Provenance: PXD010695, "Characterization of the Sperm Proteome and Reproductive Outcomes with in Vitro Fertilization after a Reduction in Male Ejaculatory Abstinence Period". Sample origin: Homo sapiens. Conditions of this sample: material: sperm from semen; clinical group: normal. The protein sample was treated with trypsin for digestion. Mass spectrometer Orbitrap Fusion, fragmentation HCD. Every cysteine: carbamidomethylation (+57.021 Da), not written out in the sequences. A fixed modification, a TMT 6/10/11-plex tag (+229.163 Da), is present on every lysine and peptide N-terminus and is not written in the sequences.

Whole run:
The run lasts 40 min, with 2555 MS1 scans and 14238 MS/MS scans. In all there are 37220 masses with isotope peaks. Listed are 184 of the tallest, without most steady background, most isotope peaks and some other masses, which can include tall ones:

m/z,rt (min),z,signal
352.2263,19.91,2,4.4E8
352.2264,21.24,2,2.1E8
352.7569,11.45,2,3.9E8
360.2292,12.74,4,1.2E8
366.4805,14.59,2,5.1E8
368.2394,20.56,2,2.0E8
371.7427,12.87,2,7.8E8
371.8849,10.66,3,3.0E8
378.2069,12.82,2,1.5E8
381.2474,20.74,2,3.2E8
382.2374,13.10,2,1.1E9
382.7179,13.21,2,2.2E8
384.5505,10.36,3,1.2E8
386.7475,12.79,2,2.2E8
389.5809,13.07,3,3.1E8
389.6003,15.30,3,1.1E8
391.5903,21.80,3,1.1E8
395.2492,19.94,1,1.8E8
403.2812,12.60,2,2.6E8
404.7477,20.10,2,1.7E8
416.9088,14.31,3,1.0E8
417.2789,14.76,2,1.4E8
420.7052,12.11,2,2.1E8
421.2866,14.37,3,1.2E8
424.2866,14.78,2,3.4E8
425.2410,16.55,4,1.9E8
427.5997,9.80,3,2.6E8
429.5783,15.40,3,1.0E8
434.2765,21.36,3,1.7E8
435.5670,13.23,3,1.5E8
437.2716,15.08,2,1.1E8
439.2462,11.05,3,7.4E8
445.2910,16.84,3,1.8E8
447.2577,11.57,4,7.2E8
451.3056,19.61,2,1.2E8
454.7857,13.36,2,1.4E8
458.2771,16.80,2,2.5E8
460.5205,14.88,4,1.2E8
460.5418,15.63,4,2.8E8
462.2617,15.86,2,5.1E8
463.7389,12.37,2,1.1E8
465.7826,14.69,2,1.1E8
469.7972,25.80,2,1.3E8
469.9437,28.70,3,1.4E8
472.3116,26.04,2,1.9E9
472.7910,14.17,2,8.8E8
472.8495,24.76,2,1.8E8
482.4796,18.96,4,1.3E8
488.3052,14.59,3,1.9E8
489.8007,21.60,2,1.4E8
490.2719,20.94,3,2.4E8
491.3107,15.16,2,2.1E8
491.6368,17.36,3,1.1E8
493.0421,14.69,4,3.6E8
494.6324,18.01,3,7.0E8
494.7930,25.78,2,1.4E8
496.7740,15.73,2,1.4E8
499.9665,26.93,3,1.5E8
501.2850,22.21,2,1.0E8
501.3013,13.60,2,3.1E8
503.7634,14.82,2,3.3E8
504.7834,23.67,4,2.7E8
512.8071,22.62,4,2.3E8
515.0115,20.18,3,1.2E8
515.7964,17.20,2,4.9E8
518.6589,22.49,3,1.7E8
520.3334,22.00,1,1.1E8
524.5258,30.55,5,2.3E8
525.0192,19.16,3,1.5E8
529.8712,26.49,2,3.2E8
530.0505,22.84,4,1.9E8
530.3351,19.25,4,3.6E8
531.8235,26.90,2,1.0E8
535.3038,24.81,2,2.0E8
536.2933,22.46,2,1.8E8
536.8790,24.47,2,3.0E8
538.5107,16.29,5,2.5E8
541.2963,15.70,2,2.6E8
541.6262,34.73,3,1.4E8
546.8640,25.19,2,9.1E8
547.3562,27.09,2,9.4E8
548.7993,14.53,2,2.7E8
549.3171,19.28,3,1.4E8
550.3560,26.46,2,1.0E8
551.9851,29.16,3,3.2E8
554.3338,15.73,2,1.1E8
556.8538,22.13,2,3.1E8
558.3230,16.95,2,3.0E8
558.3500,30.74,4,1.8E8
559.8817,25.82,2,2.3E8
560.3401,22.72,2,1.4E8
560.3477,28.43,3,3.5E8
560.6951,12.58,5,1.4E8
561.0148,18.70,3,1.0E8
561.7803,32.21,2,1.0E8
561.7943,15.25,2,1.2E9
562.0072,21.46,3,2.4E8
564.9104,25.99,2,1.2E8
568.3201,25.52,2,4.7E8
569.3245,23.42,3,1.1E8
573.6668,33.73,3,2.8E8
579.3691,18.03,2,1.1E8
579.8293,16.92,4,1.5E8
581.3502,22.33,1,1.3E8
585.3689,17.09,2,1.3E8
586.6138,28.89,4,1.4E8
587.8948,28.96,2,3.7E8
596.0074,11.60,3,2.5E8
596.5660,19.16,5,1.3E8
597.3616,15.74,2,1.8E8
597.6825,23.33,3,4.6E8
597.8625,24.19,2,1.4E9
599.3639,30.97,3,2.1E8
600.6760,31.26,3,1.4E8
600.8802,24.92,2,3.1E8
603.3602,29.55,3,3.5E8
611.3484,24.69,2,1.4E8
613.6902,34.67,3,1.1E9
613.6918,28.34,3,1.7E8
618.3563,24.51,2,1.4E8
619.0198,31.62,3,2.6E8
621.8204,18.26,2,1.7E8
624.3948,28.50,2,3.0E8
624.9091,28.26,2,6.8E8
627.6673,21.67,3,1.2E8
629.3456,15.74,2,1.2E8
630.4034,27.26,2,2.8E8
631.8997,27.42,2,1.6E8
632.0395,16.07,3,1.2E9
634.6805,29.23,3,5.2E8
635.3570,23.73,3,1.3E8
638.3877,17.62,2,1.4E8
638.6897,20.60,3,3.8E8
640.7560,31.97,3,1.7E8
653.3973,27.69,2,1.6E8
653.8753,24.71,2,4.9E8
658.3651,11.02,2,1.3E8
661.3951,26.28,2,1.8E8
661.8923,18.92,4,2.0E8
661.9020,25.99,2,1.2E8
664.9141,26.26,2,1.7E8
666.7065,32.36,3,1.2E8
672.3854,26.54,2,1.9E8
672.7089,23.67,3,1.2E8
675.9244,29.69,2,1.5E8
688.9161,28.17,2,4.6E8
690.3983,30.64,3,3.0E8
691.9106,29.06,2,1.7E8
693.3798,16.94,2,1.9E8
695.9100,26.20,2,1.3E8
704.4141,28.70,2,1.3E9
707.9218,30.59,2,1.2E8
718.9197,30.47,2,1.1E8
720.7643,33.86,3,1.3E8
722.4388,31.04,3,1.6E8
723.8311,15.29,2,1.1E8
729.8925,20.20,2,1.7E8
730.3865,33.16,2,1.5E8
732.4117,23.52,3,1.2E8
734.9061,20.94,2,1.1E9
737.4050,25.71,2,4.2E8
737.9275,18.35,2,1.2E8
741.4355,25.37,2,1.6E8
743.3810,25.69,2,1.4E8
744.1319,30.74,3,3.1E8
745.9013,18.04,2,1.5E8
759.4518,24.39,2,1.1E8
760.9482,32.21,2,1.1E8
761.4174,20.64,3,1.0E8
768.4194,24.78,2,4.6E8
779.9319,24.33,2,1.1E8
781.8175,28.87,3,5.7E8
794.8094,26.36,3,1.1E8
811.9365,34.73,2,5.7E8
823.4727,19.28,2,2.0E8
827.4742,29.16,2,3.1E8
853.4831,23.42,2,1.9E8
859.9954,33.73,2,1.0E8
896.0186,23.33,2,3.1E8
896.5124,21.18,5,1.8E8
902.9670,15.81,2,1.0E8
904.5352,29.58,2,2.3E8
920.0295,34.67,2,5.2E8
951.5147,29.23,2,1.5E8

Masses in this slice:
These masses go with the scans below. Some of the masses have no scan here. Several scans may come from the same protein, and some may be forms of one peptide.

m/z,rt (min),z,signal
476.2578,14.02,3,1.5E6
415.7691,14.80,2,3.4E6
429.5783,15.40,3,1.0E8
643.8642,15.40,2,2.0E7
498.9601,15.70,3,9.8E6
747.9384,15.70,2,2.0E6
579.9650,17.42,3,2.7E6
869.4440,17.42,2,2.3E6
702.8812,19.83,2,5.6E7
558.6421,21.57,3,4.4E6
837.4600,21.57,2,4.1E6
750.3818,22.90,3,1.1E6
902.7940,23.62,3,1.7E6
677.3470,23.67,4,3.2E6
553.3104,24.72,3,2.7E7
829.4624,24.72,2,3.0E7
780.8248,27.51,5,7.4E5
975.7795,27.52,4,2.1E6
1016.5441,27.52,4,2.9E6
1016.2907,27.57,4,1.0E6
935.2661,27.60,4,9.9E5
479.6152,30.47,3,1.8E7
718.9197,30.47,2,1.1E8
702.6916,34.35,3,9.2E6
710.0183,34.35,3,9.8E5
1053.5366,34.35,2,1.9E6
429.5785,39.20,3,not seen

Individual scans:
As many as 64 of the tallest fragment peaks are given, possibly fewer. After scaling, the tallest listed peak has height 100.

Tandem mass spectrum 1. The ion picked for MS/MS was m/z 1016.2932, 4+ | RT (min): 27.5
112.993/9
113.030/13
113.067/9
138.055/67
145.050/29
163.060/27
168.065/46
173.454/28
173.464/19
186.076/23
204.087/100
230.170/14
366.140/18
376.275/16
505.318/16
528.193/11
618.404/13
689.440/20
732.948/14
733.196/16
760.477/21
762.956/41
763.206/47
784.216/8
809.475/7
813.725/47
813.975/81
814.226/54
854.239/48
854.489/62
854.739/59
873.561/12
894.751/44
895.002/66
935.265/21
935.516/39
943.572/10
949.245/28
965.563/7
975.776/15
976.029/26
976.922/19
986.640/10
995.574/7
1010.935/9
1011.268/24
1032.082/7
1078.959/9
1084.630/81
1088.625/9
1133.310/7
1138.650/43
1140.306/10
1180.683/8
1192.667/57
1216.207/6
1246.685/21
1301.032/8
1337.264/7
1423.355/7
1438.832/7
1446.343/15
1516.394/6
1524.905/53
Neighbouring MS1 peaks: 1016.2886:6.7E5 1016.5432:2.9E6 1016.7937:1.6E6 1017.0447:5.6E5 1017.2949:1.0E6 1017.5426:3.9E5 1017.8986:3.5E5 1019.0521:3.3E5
Ion assignments: y1 +K (376.275), y2 +E (505.318), y3 +L (618.404), y4 +A (689.440), y5 +A (760.477), y6 +L (873.561), y7 +I (986.640), HexNAc fragment oxonium (138.055), HexNAc-2H2O oxonium (168.065), HexNAc-H2O oxonium (186.076), HexNAc oxonium (204.087), HexHexNAc oxonium (366.140), Hex2HexNAc oxonium (528.193), Y1^4+ (762.956), Y2^4+ (813.725), Y3^4+ (854.239), Y4^4+ (894.751), Y5^4+ (935.265), Y0^3+ (949.245), Y2^3+ (1084.630), Y3^3+ (1138.650), Y4^3+ (1192.667), Y5^3+ (1246.685), Y0^2+ (1423.355), Y1^2+ (1524.905), intact tag (230.170), Y1^4+ 13C (763.206), Y2^4+ 13C (813.975), Y2^4+ 13C2 (814.226), Y3^4+ 13C (854.489), Y3^4+ 13C2 (854.739), Y4^4+ 13C (895.002), Y5^4+ 13C (935.516)
Suggested sequence: NLEKN[+1216.4229]STKQEILAALEK
Assignment confidence: probable
Could also be: none in contention

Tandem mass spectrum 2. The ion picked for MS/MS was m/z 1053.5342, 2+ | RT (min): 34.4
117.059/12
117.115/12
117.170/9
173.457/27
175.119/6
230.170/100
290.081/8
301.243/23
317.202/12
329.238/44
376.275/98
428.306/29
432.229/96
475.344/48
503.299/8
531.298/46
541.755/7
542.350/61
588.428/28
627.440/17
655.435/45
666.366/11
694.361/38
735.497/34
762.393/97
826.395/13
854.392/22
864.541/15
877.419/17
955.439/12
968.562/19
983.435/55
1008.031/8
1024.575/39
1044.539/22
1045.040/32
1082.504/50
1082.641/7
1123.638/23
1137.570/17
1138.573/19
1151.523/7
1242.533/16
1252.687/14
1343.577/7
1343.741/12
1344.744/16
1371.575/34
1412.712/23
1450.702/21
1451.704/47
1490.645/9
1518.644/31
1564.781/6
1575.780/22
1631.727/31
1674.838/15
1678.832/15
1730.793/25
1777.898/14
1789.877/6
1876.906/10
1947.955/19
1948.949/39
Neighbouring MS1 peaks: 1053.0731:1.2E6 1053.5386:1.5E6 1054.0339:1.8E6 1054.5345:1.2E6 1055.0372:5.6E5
Ion assignments: y1 +K (376.275), y2 +V (475.344), y3 +L (588.428), y4 +F (735.497), y5 +E (864.541), y6 +C (1024.575), y7 +V (1123.638), y8 +E (1252.687), y9 +C (1412.712), y10 +Y (1575.780), y11 +V (1674.838), y12 +D (1789.877), b1 +S (317.202), b2 +D (432.229), b3 +V (531.298), b4 +Y (694.361), b5 +C (854.392), b6 +E (983.435), b7 +V (1082.504), b8 +C (1242.533), b9 +E (1371.575), b10 +F (1518.644), b11 +L (1631.727), b12 +V (1730.793), a3 (503.299), a4 (666.366), a5 (826.395), a6 (955.439), a9 (1343.577), a10 (1490.645), parent-H2O^2+ (1044.539), int(CE) (290.081), intact tag (230.170), parent-H2O^2+ 13C (1045.040)
Suggested sequence: SDVYCEVCEFLVK
Assignment confidence: confident
Could also be: none in contention

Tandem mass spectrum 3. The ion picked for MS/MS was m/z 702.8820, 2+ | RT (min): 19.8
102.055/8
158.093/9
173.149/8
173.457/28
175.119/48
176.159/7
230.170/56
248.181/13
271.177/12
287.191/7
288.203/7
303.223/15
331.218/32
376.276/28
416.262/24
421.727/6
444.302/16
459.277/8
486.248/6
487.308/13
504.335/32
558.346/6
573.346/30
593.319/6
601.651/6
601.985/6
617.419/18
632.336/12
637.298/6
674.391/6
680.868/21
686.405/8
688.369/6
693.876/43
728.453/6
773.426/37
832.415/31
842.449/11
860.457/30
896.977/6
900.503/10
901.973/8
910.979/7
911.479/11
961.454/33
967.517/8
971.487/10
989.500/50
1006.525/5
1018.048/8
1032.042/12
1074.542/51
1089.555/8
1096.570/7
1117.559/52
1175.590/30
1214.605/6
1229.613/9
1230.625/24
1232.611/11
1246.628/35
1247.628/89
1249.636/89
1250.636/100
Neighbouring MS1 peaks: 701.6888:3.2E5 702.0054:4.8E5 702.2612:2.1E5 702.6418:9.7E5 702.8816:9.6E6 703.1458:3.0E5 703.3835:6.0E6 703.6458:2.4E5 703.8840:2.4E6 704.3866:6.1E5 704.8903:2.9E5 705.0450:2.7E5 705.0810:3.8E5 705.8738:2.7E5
Ion assignments: y1 +R (175.119), y2 +I (288.203), y3 +Q (416.262), y5 +SE (632.336), y7 +EA (832.415), y8 +E (961.454), y9 +L (1074.542), b1 +T (331.218), b2 +L (444.302), b3 +E (573.346), b5 +EA (773.426), b6 +S (860.457), b7 +E (989.500), b8 +Q (1117.559), y1-NH3 (158.093), y2-NH3 (271.177), b6-H2O (842.449), b7-H2O (971.487), a1 (303.223), a8 (1089.555), parent-H2O^2+ (693.876), E immonium (102.055), intact tag (230.170)
Suggested sequence: TLEEASEQIR
Assignment confidence: confident
Could also be: none in contention

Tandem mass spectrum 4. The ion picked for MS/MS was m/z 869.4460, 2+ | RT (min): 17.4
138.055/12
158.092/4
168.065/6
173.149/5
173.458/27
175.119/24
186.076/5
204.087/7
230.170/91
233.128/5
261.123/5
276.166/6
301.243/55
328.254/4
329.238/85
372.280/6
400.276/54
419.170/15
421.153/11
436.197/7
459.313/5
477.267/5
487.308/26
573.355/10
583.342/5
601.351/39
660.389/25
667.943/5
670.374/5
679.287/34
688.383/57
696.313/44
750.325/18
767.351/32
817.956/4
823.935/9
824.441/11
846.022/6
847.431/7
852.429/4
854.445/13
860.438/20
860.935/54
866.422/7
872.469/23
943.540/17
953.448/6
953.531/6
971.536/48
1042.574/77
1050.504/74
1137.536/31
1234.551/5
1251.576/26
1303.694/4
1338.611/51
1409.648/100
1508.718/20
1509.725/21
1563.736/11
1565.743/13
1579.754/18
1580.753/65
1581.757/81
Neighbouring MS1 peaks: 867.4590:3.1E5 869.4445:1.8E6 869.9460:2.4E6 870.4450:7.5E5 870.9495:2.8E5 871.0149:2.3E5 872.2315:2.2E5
Ion assignments: y1 +R (175.119), y2 +T (276.166), y3 +C (436.197), y5 +PY (696.313), y6 +A (767.351), y7 +V (866.422), y8 +S (953.448), y9 +P (1050.504), y10 +S (1137.536), y11 +N (1251.576), y12 +S (1338.611), y13 +A (1409.648), b1 +V (329.238), b2 +A (400.276), b3 +S (487.308), b4 +N (601.351), b5 +S (688.383), b7 +PS (872.469), b8 +V (971.536), b9 +A (1042.574), y1-NH3 (158.092), y3-NH3 (419.170), y5-NH3 (679.287), y6-NH3 (750.325), y11-NH3 (1234.551), b4-H2O (583.342), b5-H2O (670.374), b8-H2O (953.531), a1 (301.243), a2 (372.280), a3 (459.313), a4 (573.355), a5 (660.389), a8 (943.540), parent-H2O^2+ (860.438), parent-NH3^2+ (860.935), int(PY-CO) (233.128), int(PY) (261.123), int(PYC) (421.153), intact tag (230.170)
Suggested sequence: VASNSPSVAPYCTR
Assignment confidence: confident
Could also be: none in contention

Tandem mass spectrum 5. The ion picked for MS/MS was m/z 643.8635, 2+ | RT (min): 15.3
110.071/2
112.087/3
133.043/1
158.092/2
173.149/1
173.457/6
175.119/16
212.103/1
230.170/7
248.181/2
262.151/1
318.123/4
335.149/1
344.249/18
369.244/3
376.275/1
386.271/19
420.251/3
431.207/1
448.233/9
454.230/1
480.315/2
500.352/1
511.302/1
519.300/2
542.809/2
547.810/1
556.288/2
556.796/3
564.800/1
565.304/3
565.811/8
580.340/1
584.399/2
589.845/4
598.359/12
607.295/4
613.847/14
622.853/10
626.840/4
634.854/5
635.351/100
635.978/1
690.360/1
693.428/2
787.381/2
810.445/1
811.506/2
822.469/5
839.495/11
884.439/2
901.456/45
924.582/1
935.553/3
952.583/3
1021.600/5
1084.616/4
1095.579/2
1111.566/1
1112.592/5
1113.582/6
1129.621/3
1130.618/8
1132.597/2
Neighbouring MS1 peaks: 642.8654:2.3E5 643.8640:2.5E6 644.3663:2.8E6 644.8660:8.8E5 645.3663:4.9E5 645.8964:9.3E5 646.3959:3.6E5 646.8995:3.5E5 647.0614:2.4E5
Ion assignments: y1 +R (175.119), y2 +C (335.149), y3 +L (448.233), y5 +IE (690.360), y7 +PN (901.456), b1 +R (386.271), b5 (839.495), b5^2+ (420.251), b6 +L (952.583), y1-NH3 (158.092), y2-NH3 (318.123), y3-NH3 (431.207), y6-NH3 (787.381), b3-NH3 (580.340), b4-NH3 (693.428), b5-NH3 (822.469), b6-NH3 (935.553), b7-NH3 (1095.579), a6 (924.582), parent-H2O^2+ (634.854), parent-NH3^2+ (635.351), int(PN) (212.103), int(PNIE) (454.230), R-NH3 immonium (112.087), C(cam) immonium (133.043), intact tag (230.170)
Suggested sequence: RPNIELCR
Assignment confidence: confident
Could also be: none in contention

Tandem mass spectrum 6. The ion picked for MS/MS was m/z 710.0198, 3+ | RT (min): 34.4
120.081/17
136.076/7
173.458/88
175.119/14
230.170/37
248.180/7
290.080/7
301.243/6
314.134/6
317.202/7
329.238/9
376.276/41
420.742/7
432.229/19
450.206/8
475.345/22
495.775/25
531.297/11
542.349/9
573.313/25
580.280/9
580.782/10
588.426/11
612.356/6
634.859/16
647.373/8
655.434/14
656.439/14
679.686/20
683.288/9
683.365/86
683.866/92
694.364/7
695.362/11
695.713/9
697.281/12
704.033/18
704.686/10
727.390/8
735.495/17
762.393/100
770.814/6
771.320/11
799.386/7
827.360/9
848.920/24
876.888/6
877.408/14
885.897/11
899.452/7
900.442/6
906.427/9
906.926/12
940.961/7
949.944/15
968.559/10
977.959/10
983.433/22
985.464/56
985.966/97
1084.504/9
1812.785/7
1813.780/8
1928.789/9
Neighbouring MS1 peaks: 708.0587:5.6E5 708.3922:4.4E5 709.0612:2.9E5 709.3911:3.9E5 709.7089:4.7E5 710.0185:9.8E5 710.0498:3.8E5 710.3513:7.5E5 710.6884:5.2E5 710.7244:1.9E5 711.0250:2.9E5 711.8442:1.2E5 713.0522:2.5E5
Relative to scan 2, the neutral mass is about 21.98 Da heavier. Recurring here: that scan's b2, b3, b4, b6, y1, y2, y3 and y4.
Ion assignments: y1 +K (376.276), y2 +V (475.345), y3 +L (588.426), y4 +F (735.495), y7^2+ +VCE[+21.9819] (573.313), y10^2+ +YCE (799.386), y11^2+ +V (848.920), y12^2+ +D (906.427), b1 +S (317.202), b2 +D (432.229), b3 +V (531.297), b4 +Y (694.364), b6 +CE (983.433), F immonium (120.081), Y immonium (136.076), intact tag (230.170), y12^2+ 13C (906.926)
Suggested sequence: SDVYCEVCEFLVK plus a sodium ion in place of a proton (+21.982 Da), site not determined
Assignment confidence: probable
Could also be: none in contention

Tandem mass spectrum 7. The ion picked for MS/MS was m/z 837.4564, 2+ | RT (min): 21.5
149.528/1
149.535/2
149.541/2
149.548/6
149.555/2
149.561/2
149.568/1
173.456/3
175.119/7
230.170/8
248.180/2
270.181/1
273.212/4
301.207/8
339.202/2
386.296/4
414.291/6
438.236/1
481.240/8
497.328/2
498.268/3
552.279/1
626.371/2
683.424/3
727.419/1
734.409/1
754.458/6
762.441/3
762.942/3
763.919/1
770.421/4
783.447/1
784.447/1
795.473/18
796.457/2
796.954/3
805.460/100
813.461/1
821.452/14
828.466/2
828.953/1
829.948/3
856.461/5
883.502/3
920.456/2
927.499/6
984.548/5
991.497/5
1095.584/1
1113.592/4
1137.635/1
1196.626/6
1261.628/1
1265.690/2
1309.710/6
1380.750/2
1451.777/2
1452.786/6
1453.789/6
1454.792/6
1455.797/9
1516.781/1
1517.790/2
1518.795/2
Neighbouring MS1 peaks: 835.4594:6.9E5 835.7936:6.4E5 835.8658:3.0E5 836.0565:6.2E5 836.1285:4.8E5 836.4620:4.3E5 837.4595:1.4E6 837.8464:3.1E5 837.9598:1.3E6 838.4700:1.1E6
Ion assignments: y1 +R (175.119), y6 (683.424), y7 +A (754.458), y8 +E (883.502), y9 +T (984.548), y10 +E (1113.592), b1 +A (301.207), b2 +L (414.291), b6 (920.456), b7 +A (991.497), y10-H2O (1095.584), y11-CH4SO (1196.626), y12-CH4SO (1309.710), b3-CH4SO (497.328), b4-CH4SO (626.371), b5-CH4SO (727.419), b6-CH4SO (856.461), b7-CH4SO (927.499), b9-CH4SO (1137.635), b10-CH4SO (1265.690), a1 (273.212), a2 (386.296), parent-CH4SO^2+ (805.460), parent-NH3^2+ (828.953), intact tag (230.170)
Suggested sequence: ALM[+15.9949]ETEAPLQVAR
Assignment confidence: confident
Could also be: none in contention

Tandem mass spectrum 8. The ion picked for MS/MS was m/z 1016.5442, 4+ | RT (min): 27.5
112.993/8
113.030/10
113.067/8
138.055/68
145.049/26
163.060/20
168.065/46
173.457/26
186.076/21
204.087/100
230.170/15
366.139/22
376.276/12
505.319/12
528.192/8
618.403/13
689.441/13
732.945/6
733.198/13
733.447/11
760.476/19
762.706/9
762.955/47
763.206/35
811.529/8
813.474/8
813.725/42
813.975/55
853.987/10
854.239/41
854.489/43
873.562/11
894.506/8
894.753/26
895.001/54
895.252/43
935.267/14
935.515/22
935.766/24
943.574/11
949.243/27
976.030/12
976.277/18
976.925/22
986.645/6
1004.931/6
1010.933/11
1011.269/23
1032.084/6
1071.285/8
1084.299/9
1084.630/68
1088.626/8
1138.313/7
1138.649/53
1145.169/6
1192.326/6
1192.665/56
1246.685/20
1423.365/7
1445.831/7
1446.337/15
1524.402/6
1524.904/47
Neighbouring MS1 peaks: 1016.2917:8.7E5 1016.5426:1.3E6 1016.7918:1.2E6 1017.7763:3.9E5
Ion assignments: y1 +K (376.276), y2 +E (505.319), y3 +L (618.403), y4 +A (689.441), y5 +A (760.476), y6 +L (873.562), y7 +I (986.645), HexNAc fragment oxonium (138.055), HexNAc-2H2O oxonium (168.065), HexNAc-H2O oxonium (186.076), HexNAc oxonium (204.087), HexHexNAc oxonium (366.139), Hex2HexNAc oxonium (528.192), Y1^4+ (762.955), Y2^4+ (813.725), Y3^4+ (854.239), Y4^4+ (894.753), Y5^4+ (935.267), Y0^3+ (949.243), Y2^3+ (1084.630), Y3^3+ (1138.649), Y4^3+ (1192.665), Y5^3+ (1246.685), Y0^2+ (1423.365), Y1^2+ (1524.904), intact tag (230.170), Y1^4+ 13C (763.206), Y2^4+ 13C (813.975), Y3^4+ 13C (854.489), Y4^4+ 13C (895.001), Y4^4+ 13C2 (895.252), Y5^4+ 13C (935.515), Y5^4+ 13C2 (935.766)
Suggested sequence: NLEKN[+1216.4229]STKQEILAALEK at M+1
Assignment confidence: probable
Could also be: none in contention

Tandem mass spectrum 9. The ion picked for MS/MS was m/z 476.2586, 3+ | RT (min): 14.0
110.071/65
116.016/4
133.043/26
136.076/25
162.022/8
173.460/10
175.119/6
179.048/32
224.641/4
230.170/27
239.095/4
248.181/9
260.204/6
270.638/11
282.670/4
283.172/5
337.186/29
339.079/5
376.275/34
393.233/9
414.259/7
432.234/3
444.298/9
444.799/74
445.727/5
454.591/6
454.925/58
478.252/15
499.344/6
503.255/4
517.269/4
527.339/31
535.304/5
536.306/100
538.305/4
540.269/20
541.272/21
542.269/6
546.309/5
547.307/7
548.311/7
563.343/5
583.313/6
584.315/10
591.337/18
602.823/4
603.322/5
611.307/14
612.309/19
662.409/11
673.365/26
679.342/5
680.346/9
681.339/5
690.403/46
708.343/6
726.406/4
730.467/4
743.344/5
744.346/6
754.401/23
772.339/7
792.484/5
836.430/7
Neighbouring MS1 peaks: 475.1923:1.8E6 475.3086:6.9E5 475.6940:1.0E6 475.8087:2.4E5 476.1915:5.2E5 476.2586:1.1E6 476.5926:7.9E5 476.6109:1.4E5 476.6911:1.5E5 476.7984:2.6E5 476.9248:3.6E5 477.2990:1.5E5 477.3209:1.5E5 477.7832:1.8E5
Ion assignments: y1 +K (376.275), y2 +C (536.306), y3 +H (673.365), y3^2+ (337.186), y4 +Y (836.430), b2 +M[+15.9949]T (478.252), b3 +L (591.337), b4 +Y (754.401), y6-NH3^2+ (517.269), b3-CH4SO (527.339), b4-CH4SO (690.403), a3 (563.343), a4 (726.406), parent-CH4SO^3+ (454.925), H immonium (110.071), C(cam) immonium (133.043), Y immonium (136.076), intact tag (230.170)
Suggested sequence: M[+15.9949]TLYHCK
Assignment confidence: confident
Could also be: none in contention

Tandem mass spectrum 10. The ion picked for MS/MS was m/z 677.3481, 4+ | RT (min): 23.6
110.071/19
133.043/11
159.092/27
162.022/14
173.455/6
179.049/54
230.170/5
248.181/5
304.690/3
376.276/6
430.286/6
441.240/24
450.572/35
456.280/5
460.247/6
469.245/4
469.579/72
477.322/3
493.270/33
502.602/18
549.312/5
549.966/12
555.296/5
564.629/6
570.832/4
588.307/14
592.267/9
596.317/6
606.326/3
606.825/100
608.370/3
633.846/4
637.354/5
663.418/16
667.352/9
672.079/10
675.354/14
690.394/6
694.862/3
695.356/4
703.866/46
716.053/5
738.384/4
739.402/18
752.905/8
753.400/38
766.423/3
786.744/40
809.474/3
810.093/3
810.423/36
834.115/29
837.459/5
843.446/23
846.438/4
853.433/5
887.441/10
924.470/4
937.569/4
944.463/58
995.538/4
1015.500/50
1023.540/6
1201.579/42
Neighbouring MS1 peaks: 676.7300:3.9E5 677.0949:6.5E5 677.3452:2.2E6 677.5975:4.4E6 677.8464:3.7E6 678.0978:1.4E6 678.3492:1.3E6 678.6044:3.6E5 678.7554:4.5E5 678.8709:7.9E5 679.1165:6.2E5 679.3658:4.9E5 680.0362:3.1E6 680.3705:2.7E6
Ion assignments: y1 +C (179.049), y8 (887.441), y9 +G (944.463), y10 +A (1015.500), y11 +W (1201.579), b2 +SI (430.286), b6^2+ (456.280), b8^2+ +GE (549.312), b9^2+ +D (606.825), b10^2+ +H (675.354), b10^3+ (450.572), b11^2+ +G (703.866), b11^3+ (469.579), b12^2+ +V (753.400), b12^3+ (502.602), b13^2+ +W (846.438), b13^3+ (564.629), b14^3+ +A (588.307), b18^3+ (716.053), b20^3+ +PD (786.744), b21^3+ +A (810.423), b22^3+ +V (843.446), b11-H2O^2+ (694.862), b11-NH3^2+ (695.356), H immonium (110.071), C(cam) immonium (133.043), W immonium (159.092), intact tag (230.170)
Suggested sequence: SIPLRDGEDHGVWAGGLRPDAVC
Assignment confidence: confident
Could also be: none in contention

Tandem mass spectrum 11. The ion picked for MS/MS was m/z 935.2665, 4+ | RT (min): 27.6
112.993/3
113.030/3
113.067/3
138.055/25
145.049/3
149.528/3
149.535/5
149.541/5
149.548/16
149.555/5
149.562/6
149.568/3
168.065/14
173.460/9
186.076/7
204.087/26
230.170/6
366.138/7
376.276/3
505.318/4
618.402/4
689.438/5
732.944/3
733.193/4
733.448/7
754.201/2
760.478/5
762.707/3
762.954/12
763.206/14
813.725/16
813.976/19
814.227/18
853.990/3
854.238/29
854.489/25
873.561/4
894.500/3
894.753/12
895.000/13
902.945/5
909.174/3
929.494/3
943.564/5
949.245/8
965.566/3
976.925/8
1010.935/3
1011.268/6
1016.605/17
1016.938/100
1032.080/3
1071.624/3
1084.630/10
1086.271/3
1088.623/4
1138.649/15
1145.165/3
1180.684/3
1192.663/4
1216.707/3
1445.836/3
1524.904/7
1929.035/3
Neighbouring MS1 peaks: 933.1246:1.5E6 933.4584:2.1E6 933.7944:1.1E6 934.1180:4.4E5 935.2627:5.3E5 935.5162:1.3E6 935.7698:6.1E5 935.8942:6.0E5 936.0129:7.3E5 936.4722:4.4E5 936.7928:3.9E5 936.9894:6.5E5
Ion assignments: y1 +K (376.276), y2 +E (505.318), y3 +L (618.402), y4 +A (689.438), y5 +A (760.478), y6 +L (873.561), HexNAc fragment oxonium (138.055), HexNAc-2H2O oxonium (168.065), HexNAc-H2O oxonium (186.076), HexNAc oxonium (204.087), HexHexNAc oxonium (366.138), Y1^4+ (762.954), Y2^4+ (813.725), Y3^4+ (854.238), Y4^4+ (894.753), Y0^3+ (949.245), Y1^3+ (1016.938), Y2^3+ (1084.630), Y3^3+ (1138.649), Y4^3+ (1192.663), Y1^2+ (1524.904), intact tag (230.170), Y1^4+ 13C (763.206), Y2^4+ 13C (813.976), Y2^4+ 13C2 (814.227), Y3^4+ 13C (854.489), Y4^4+ 13C (895.000)
Suggested sequence: NLEKN[+892.3172]STKQEILAALEK
Assignment confidence: probable
Could also be: none in contention

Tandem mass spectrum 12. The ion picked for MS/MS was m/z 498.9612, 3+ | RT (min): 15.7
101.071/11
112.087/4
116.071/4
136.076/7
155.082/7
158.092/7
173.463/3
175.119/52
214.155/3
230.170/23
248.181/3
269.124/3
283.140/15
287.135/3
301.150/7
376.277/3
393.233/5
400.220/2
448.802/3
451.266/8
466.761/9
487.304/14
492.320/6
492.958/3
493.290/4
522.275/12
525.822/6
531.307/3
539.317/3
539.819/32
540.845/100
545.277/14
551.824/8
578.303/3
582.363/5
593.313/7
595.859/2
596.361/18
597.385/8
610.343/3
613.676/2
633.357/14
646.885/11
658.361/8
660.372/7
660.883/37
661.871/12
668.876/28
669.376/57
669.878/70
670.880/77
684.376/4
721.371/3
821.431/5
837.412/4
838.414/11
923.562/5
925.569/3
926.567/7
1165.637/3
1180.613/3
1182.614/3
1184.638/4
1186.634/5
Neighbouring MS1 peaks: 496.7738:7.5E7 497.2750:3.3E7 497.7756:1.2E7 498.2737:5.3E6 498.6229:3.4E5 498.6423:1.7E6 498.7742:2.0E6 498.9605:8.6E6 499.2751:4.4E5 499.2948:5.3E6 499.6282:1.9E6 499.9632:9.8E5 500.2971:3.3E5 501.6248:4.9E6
Ion assignments: y1 +R (175.119), y6^2+ (487.304), y7^2+ +E (551.824), b1 +Y (393.233), b2 +E (522.275), b3 +A (593.313), b4 +Q (721.371), b5^2+ +K (539.819), b6^2+ +L (596.361), b7^2+ +E (660.883), y1-NH3 (158.092), y2-NH3 (287.135), y3-NH3 (400.220), b5-NH3^2+ (531.307), parent-H2O^3+ (492.958), parent-NH3^3+ (493.290), Q immonium (101.071), R-NH3 immonium (112.087), Y immonium (136.076), intact tag (230.170)
Suggested sequence: YEAQKLER
Assignment confidence: confident
Could also be: none in contention

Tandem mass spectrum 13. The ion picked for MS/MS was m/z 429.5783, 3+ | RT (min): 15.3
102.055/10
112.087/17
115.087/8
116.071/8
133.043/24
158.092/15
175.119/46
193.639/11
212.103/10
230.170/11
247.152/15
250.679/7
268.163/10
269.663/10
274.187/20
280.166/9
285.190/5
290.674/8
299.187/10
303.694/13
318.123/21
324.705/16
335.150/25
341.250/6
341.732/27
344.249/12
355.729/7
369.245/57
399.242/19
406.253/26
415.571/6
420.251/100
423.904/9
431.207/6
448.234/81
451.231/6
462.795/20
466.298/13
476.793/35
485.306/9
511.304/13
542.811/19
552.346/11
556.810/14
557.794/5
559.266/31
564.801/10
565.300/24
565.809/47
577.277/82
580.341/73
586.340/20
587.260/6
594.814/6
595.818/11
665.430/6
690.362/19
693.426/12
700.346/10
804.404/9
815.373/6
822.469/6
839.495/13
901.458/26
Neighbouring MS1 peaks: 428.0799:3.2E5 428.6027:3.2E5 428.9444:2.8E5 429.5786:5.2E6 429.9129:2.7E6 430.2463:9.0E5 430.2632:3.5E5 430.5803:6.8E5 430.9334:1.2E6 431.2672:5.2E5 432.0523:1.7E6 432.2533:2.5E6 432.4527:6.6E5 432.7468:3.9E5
Same neutral mass as scan 5, in a different charge state and at about the same time. Shared peaks include that scan's b5, b5^2+, y1, y2, y3, y5 and y7.
Ion assignments: y1 +R (175.119), y2 +C (335.150), y3 +L (448.234), y4 +E (577.277), y5 +I (690.362), y6 +N (804.404), y7 +P (901.458), y7^2+ (451.231), b1^2+ +R (193.639), b3^2+ +PN (299.187), b4^2+ +I (355.729), b5 +E (839.495), b5^2+ (420.251), b6^2+ +L (476.793), b7^2+ +C (556.810), y1-NH3 (158.092), y2-NH3 (318.123), y3-NH3 (431.207), y4-H2O (559.266), b2-NH3 (466.298), b3-NH3 (580.341), b3-NH3^2+ (290.674), b4-NH3 (693.426), b5-NH3 (822.469), parent-NH3^3+ (423.904), int(PN) (212.103), E immonium (102.055), R-NH3 immonium (112.087), C(cam) immonium (133.043), intact tag (230.170)
Suggested sequence: RPNIELCR
Assignment confidence: confident
Could also be: none in contention

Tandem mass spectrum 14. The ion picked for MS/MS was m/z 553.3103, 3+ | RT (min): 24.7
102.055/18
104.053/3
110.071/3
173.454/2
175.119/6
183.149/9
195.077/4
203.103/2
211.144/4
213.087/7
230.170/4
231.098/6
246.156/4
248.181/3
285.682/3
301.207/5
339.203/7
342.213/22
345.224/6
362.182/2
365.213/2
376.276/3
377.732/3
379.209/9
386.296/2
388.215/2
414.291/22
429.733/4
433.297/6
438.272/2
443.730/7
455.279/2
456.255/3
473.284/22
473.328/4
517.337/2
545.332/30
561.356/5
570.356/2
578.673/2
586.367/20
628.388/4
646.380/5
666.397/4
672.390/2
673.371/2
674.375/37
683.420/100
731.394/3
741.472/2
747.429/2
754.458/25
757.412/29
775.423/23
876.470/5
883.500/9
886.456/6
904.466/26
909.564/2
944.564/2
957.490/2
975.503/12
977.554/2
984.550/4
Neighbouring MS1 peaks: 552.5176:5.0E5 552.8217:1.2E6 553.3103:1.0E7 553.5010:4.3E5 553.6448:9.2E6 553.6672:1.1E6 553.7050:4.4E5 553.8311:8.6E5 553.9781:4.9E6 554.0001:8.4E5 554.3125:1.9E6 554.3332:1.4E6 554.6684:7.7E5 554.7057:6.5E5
Against scan 7, this peptide measures about 15.99 Da lighter. Recurring here: that scan's b1, b2, y1, y6, y7, y8 and y9. Shifted by that mass: that scan's b6 to 904.466, b7 to 975.503.
Ion assignments: y1 +R (175.119), y2 +A (246.156), y3 +V (345.224), y4 +Q (473.284), y5 +L (586.367), y6 +P (683.420), y6^2+ (342.213), y7 +A (754.458), y7^2+ (377.732), y8 +E (883.500), y9 +T (984.550), b1 +A (301.207), b2 +L (414.291), b3 +M (545.332), b4 +E (674.375), b5 +T (775.423), b6 +E (904.466), b7 +A (975.503), y4-NH3 (456.255), y6-NH3 (666.397), b5-H2O (757.412), b6-H2O (886.456), b7-H2O (957.490), a2 (386.296), a3 (517.337), a4 (646.380), a5 (747.429), a6 (876.470), int(PL-CO) (183.149), int(ET-CO) (203.103), int(PL) (211.144), int(ET-H2O) (213.087), int(ET) (231.098), int(PLQ) (339.203), int(PLQV) (438.272), E immonium (102.055), M immonium (104.053), intact tag (230.170)
Suggested sequence: ALMETEAPLQVAR
Assignment confidence: confident
Could also be: none in contention

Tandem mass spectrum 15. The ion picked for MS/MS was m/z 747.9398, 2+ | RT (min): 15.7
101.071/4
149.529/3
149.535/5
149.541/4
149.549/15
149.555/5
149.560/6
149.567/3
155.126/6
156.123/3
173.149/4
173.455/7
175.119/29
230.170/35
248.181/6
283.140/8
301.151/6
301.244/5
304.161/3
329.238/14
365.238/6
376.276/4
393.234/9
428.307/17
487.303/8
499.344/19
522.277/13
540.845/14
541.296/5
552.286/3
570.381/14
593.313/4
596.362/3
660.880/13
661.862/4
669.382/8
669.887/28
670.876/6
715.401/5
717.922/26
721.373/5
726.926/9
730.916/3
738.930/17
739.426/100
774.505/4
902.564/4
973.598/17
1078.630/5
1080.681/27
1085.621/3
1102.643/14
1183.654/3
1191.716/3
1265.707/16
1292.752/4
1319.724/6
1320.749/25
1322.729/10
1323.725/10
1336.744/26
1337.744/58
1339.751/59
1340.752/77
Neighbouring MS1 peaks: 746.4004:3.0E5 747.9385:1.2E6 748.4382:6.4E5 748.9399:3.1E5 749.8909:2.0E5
Same neutral mass as scan 12, at another charge and at about the same time. The peaks in common include that scan's b1, b2, b3, b4, b6^2+, b7^2+, y1 and y6^2+.
Ion assignments: y1 +R (175.119), y2 +E (304.161), y4 +KL (774.505), y5 +Q (902.564), y6 +A (973.598), y6^2+ (487.303), y7 +E (1102.643), b1 +Y (393.234), b2 +E (522.277), b3 +A (593.313), b4 +Q (721.373), b5 +K (1078.630), b6 +L (1191.716), b6^2+ (596.362), b7 +E (1320.749), b7^2+ (660.880), y7-NH3 (1085.621), a1 (365.238), parent-H2O^2+ (738.930), parent-NH3^2+ (739.426), Q immonium (101.071), intact tag (230.170)
Suggested sequence: YEAQKLER
Assignment confidence: confident
Could also be: none in contention

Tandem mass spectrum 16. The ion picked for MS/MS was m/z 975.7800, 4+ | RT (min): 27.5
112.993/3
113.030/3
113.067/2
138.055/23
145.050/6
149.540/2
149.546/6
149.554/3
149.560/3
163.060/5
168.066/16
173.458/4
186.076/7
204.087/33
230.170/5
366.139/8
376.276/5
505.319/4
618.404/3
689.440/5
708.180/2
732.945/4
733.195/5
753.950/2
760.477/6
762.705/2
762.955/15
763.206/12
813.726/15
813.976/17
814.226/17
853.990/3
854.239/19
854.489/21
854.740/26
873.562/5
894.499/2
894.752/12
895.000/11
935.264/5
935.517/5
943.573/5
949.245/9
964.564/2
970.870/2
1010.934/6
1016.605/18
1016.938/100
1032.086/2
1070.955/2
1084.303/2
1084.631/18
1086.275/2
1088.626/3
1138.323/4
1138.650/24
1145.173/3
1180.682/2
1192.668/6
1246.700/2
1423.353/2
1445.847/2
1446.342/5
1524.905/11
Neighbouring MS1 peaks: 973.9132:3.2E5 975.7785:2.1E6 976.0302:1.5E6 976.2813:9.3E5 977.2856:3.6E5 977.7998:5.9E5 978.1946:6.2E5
Ion assignments: y1 +K (376.276), y2 +E (505.319), y3 +L (618.404), y4 +A (689.440), y5 +A (760.477), y6 +L (873.562), HexNAc fragment oxonium (138.055), HexNAc-2H2O oxonium (168.066), HexNAc-H2O oxonium (186.076), HexNAc oxonium (204.087), HexHexNAc oxonium (366.139), Y1^4+ (762.955), Y2^4+ (813.726), Y3^4+ (854.239), Y4^4+ (894.752), Y5^4+ (935.264), Y0^3+ (949.245), Y1^3+ (1016.938), Y2^3+ (1084.631), Y3^3+ (1138.650), Y4^3+ (1192.668), Y0^2+ (1423.353), Y1^2+ (1524.905), intact tag (230.170), Y1^4+ 13C (763.206), Y2^4+ 13C (813.976), Y2^4+ 13C2 (814.226), Y3^4+ 13C (854.489), Y3^4+ 13C2 (854.740), Y4^4+ 13C (895.000), Y5^4+ 13C (935.517)
Suggested sequence: NLEKN[+1054.3700]STKQEILAALEK
Assignment confidence: probable
Could also be: none in contention

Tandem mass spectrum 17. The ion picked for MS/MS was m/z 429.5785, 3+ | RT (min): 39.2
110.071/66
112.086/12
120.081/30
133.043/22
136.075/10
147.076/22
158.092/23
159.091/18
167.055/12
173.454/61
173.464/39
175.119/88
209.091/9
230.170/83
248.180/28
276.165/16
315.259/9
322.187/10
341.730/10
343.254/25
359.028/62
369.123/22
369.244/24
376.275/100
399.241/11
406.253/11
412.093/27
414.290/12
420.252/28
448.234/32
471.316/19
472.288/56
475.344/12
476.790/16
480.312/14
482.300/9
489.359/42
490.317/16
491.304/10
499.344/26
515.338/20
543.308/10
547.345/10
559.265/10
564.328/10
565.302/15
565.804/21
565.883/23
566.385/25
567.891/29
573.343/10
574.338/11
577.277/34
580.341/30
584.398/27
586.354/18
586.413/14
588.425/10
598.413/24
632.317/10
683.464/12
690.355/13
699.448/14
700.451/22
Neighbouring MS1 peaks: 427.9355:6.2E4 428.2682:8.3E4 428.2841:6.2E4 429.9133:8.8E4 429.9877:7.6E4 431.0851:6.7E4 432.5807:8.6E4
Same precursor as scan 13, but 24 min later. The peaks in common include that scan's b5^2+, b6^2+, y1, y3, y4 and y5.
Ion assignments: y1 +R (175.119), y3 +LC (448.234), y4 +E (577.277), y5 +I (690.355), b5^2+ (420.252), b6^2+ +L (476.790), y1-NH3 (158.092), y4-H2O (559.265), b3-NH3 (580.341), R-NH3 immonium (112.086), C(cam) immonium (133.043), intact tag (230.170)
Suggested sequence: RPNIELCR
Assignment confidence: confident
Could also be: none in contention

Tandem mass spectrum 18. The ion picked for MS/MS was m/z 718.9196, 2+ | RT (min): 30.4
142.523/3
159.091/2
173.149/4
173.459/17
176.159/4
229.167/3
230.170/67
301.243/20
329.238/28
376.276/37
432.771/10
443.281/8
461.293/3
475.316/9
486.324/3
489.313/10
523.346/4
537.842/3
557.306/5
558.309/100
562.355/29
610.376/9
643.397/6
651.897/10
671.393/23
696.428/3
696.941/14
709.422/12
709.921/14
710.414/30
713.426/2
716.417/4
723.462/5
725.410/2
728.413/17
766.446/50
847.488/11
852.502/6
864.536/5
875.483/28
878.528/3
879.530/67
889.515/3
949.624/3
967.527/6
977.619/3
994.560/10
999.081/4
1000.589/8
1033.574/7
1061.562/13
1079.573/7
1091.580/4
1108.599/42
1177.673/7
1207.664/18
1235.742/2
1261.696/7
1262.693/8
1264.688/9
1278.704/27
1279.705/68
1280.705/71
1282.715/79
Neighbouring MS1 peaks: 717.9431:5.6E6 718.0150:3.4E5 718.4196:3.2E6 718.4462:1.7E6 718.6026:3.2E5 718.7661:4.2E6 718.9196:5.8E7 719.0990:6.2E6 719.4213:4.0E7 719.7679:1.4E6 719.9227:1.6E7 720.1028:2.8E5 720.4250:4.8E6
Ion assignments: y1 +K (376.276), y2 +W (562.355), y3 +F (709.422), y4 +G (766.446), y5 +I (879.530), y6 +D (994.560), y7 +N (1108.599), b1 +V (329.238), b2 +N (443.281), b3 +D (558.309), b4 +I (671.393), b5 +G (728.413), b6 +F (875.483), b7 +W (1061.562), y7-NH3 (1091.580), a1 (301.243), a4 (643.397), a6 (847.488), a7 (1033.574), parent-H2O^2+ (709.921), W immonium (159.091), intact tag (230.170)
Suggested sequence: VNDIGFWK
Assignment confidence: confident
Could also be: none in contention
Probably co-isolated: KYNLPIDELSFK, 3+, precursor 718.76. Ions: y2 (523.346), y3 (610.376), y4 (723.462), y5 (852.502), b3 (864.536), y6 (967.527), b4 (977.619), y8 (1177.673)

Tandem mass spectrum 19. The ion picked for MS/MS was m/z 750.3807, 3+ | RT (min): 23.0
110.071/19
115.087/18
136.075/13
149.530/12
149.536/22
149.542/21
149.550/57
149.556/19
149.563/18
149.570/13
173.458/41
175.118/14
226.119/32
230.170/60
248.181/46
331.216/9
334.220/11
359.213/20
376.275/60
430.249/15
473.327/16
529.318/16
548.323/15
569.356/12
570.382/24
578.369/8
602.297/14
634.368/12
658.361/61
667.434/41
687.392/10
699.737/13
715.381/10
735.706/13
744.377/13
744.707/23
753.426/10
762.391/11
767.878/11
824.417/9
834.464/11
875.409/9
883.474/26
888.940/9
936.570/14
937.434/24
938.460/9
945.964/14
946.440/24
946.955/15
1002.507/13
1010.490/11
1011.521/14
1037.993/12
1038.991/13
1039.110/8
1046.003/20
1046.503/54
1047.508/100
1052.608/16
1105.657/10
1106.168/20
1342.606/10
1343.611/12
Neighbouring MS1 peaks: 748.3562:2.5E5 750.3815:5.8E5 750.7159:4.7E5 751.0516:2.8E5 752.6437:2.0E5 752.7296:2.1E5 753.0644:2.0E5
Ion assignments: y1 +K (376.275), y3 +GD (548.323), y11^2+ (767.878), y12^2+ +L (824.417), y13^2+ +E (888.940), y14^2+ +N (945.964), b1 +E (359.213), b3 +NE (602.297), b4 +L (715.381), b5 +C (875.409), b14^2+ (937.434), y4-NH3 (687.392), y5-NH3 (834.464), a1 (331.216), parent-H2O^3+ (744.377), parent-NH3^3+ (744.707), Y immonium (136.075), intact tag (230.170)
Suggested sequence: ENELCSTTAYFRGDK
Assignment confidence: confident
Could also be: none in contention

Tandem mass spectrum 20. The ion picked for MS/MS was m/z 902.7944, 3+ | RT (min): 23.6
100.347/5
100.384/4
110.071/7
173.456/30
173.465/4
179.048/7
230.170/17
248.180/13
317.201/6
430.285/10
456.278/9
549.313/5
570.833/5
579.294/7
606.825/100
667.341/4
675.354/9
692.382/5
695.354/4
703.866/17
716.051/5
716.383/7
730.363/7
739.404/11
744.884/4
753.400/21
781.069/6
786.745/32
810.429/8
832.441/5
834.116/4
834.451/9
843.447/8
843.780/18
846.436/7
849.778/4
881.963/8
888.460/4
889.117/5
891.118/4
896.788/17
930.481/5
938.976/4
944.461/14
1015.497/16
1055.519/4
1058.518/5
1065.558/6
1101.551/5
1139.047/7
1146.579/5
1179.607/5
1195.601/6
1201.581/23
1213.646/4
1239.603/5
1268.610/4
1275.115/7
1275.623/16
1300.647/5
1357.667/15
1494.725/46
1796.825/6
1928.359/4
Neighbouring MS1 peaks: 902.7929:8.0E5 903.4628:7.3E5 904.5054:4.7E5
Same neutral mass as scan 10, in a different charge state and at about the same time. Shared peaks include that scan's b10^2+, b11^2+, b12^2+, b13^2+, y1, y9, y10 and y11.
Ion assignments: y1 +C (179.048), y9 (944.461), y10 +A (1015.497), y11 +W (1201.581), y12 +V (1300.647), y13 +G (1357.667), y14 +H (1494.725), y21^2+ (1139.047), y22^2+ +I (1195.601), b1 +S (317.201), b2 +I (430.285), b6^2+ (456.278), b8^2+ +GE (549.313), b9^2+ +D (606.825), b10^2+ +H (675.354), b11^2+ +G (703.866), b12^2+ +V (753.400), b13^2+ +W (846.436), b14^2+ +A (881.963), b16^2+ +GG (938.976), b20^2+ (1179.607), b11-NH3^2+ (695.354), b12-NH3^2+ (744.884), parent-H2O^3+ (896.788), H immonium (110.071), intact tag (230.170)
Suggested sequence: SIPLRDGEDHGVWAGGLRPDAVC
Assignment confidence: confident
Could also be: none in contention

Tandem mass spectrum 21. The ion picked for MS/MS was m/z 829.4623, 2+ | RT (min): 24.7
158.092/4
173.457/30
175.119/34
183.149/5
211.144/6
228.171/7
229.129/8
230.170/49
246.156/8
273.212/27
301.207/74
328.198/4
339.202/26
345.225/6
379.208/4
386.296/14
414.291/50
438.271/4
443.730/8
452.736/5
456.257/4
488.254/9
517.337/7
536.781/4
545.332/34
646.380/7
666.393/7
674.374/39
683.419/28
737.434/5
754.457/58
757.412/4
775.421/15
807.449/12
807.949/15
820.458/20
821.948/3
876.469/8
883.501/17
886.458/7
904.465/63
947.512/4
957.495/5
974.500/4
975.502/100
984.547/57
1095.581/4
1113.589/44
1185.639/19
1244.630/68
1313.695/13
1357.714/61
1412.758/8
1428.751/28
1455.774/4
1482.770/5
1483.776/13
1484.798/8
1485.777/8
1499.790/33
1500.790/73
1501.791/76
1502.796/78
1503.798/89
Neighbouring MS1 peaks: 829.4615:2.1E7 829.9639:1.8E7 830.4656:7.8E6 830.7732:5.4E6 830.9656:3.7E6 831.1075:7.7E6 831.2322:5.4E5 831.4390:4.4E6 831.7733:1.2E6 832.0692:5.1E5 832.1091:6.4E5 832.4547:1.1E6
The same neutral mass as scan 14, at another charge and at about the same time. The peaks in common include scan 14's b7, y1, y2, y3, y6, y7, y8 and y9.
Ion assignments: y1 +R (175.119), y2 +A (246.156), y3 +V (345.225), y6 +PLQ (683.419), y7 +A (754.457), y8 +E (883.501), y9 +T (984.547), y10 +E (1113.589), y11 +M (1244.630), y12 +L (1357.714), b1 +A (301.207), b2 +L (414.291), b3 +M (545.332), b4 +E (674.374), b5 +T (775.421), b6 +E (904.465), b7 +A (975.502), b9 +PL (1185.639), b10 +Q (1313.695), b11 +V (1412.758), y1-NH3 (158.092), y2-NH3 (229.129), y3-NH3 (328.198), y4-NH3 (456.257), y6-NH3 (666.393), y7-NH3 (737.434), y10-H2O (1095.581), b5-H2O (757.412), b6-H2O (886.458), b7-H2O (957.495), a1 (273.212), a2 (386.296), a3 (517.337), a4 (646.380), a6 (876.469), a7 (947.512), parent-H2O^2+ (820.458), int(PL-CO) (183.149), int(PL) (211.144), int(PLQ) (339.202), int(PLQV) (438.271), intact tag (230.170)
Suggested sequence: ALMETEAPLQVAR
Assignment confidence: confident
Could also be: none in contention

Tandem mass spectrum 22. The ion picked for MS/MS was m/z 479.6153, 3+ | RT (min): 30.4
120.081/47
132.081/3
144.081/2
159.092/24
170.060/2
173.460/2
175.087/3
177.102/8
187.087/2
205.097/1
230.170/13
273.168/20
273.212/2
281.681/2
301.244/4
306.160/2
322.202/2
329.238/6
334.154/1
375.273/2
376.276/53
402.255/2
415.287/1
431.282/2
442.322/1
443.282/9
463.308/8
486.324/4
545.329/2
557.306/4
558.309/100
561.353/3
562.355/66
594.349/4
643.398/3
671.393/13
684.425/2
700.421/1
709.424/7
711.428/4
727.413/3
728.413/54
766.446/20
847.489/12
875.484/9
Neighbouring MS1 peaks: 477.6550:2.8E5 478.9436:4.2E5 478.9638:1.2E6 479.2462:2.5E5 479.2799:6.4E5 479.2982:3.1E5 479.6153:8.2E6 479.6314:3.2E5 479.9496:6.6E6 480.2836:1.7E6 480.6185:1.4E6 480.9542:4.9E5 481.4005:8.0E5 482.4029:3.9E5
Same neutral mass as scan 18, in a different charge state and at about the same time. Shared peaks include scan 18's b3, b4, b5, b6, y1, y2, y3 and y4.
Ion assignments: y1 +K (376.276), y2 +W (562.355), y2^2+ (281.681), y3 +F (709.424), y4 +G (766.446), b1 +V (329.238), b2 +N (443.282), b3 +D (558.309), b4 +I (671.393), b5 +G (728.413), b6 +F (875.484), y2-NH3 (545.329), y2-NH3^2+ (273.168), a1 (301.244), a2 (415.287), a4 (643.398), a5 (700.421), a6 (847.489), int(GF-CO) (177.102), int(GF) (205.097), int(FW-CO) (306.160), int(FW) (334.154), F immonium (120.081), W immonium (159.092), intact tag (230.170)
Suggested sequence: VNDIGFWK
Assignment confidence: confident
Could also be: none in contention

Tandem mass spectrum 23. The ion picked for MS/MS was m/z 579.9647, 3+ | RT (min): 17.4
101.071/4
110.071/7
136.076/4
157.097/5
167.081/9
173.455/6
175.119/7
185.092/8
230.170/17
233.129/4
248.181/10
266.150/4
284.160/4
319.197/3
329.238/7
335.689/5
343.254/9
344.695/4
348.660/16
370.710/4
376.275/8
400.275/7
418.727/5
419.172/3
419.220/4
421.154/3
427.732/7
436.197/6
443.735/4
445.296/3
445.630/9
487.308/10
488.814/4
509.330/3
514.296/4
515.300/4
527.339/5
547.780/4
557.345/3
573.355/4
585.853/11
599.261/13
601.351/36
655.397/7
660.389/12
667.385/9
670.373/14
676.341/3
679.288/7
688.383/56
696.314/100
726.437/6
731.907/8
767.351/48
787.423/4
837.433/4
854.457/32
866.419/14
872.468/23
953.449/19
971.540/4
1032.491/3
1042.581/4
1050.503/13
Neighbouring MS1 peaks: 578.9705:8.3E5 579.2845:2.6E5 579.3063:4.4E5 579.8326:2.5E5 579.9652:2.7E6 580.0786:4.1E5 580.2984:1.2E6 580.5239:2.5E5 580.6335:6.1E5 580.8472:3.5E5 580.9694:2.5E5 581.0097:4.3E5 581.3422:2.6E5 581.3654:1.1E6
The same neutral mass as scan 4, at another charge and at about the same time. Shared peaks include scan 4's b9, y1, y3, y5, y6, y7, y8 and y9.
Ion assignments: y1 +R (175.119), y3 +CT (436.197), y4 +Y (599.261), y5 +P (696.314), y5^2+ (348.660), y6 +A (767.351), y7 +V (866.419), y8 +S (953.449), y9 +P (1050.503), b1 +V (329.238), b2 +A (400.275), b3 +S (487.308), b4 +N (601.351), b5 +S (688.383), b7 +PS (872.468), b8 +V (971.540), b9 +A (1042.581), y3-NH3 (419.172), y5-NH3 (679.288), y9-H2O (1032.491), b5-H2O (670.373), b7-H2O (854.457), a4 (573.355), a5 (660.389), int(SP-CO) (157.097), int(SP-H2O) (167.081), int(SP) (185.092), int(PSV-H2O) (266.150), int(PSV) (284.160), int(PYC) (421.154), Y immonium (136.076), intact tag (230.170)
Suggested sequence: VASNSPSVAPYCTR
Assignment confidence: confident
Could also be: none in contention

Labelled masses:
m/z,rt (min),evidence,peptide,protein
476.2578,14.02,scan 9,M[+15.9949]TLYHCK,RNASE4
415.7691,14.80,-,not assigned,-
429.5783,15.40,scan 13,RPNIELCR,TEKT3
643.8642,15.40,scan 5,RPNIELCR,TEKT3
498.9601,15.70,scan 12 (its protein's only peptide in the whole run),YEAQKLER,ACOT7 (rests on one peptide)
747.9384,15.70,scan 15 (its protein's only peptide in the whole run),YEAQKLER,ACOT7 (rests on one peptide)
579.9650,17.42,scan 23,VASNSPSVAPYCTR,TEKT3
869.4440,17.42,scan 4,VASNSPSVAPYCTR,TEKT3
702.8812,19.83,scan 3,TLEEASEQIR,TEKT1
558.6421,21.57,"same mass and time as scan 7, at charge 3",ALM[+15.9949]ETEAPLQVAR,TEKT3
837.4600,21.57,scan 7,ALM[+15.9949]ETEAPLQVAR,TEKT3
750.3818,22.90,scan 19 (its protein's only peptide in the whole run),ENELCSTTAYFRGDK,PATE4 (rests on one peptide)
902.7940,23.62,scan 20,SIPLRDGEDHGVWAGGLRPDAVC,TEKT1
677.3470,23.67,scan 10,SIPLRDGEDHGVWAGGLRPDAVC,TEKT1
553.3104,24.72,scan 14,ALMETEAPLQVAR,TEKT3
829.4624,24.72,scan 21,ALMETEAPLQVAR,TEKT3
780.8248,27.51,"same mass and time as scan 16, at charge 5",NLEKN[+1054.3700]STKQEILAALEK,PSAP
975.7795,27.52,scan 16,NLEKN[+1054.3700]STKQEILAALEK,PSAP
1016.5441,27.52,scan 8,NLEKN[+1216.4229]STKQEILAALEK at M+1,PSAP
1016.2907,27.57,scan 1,NLEKN[+1216.4229]STKQEILAALEK,PSAP
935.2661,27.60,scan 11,NLEKN[+892.3172]STKQEILAALEK,PSAP
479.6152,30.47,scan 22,VNDIGFWK,TEKT3
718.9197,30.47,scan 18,VNDIGFWK,TEKT3
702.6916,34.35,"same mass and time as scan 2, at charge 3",SDVYCEVCEFLVK,PSAP
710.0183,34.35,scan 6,"SDVYCEVCEFLVK plus a sodium ion in place of a proton (+21.982 Da), site not determined",PSAP
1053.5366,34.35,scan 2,SDVYCEVCEFLVK,PSAP
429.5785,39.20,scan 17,RPNIELCR,TEKT3

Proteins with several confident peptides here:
- Scans 1, 2, 6, 8, 11 and 16: 2 peptides of Prosaposin (PSAP, P07602). These scans cover residues 311-323 and 422-438 of its 524 residues.
- Scans 3, 10 and 20: 2 peptides of Tektin-1 (TEKT1, Q969V4). These scans cover residues 153-162 and 396-418 of its 418 residues.
- Scans 4, 5, 7, 13, 14, 17, 18, 21, 22 and 23: 4 peptides of Tektin-3 (TEKT3, Q9BXF9). These scans cover residues 58-71, 150-157, 184-196 and 406-413 of its 490 residues.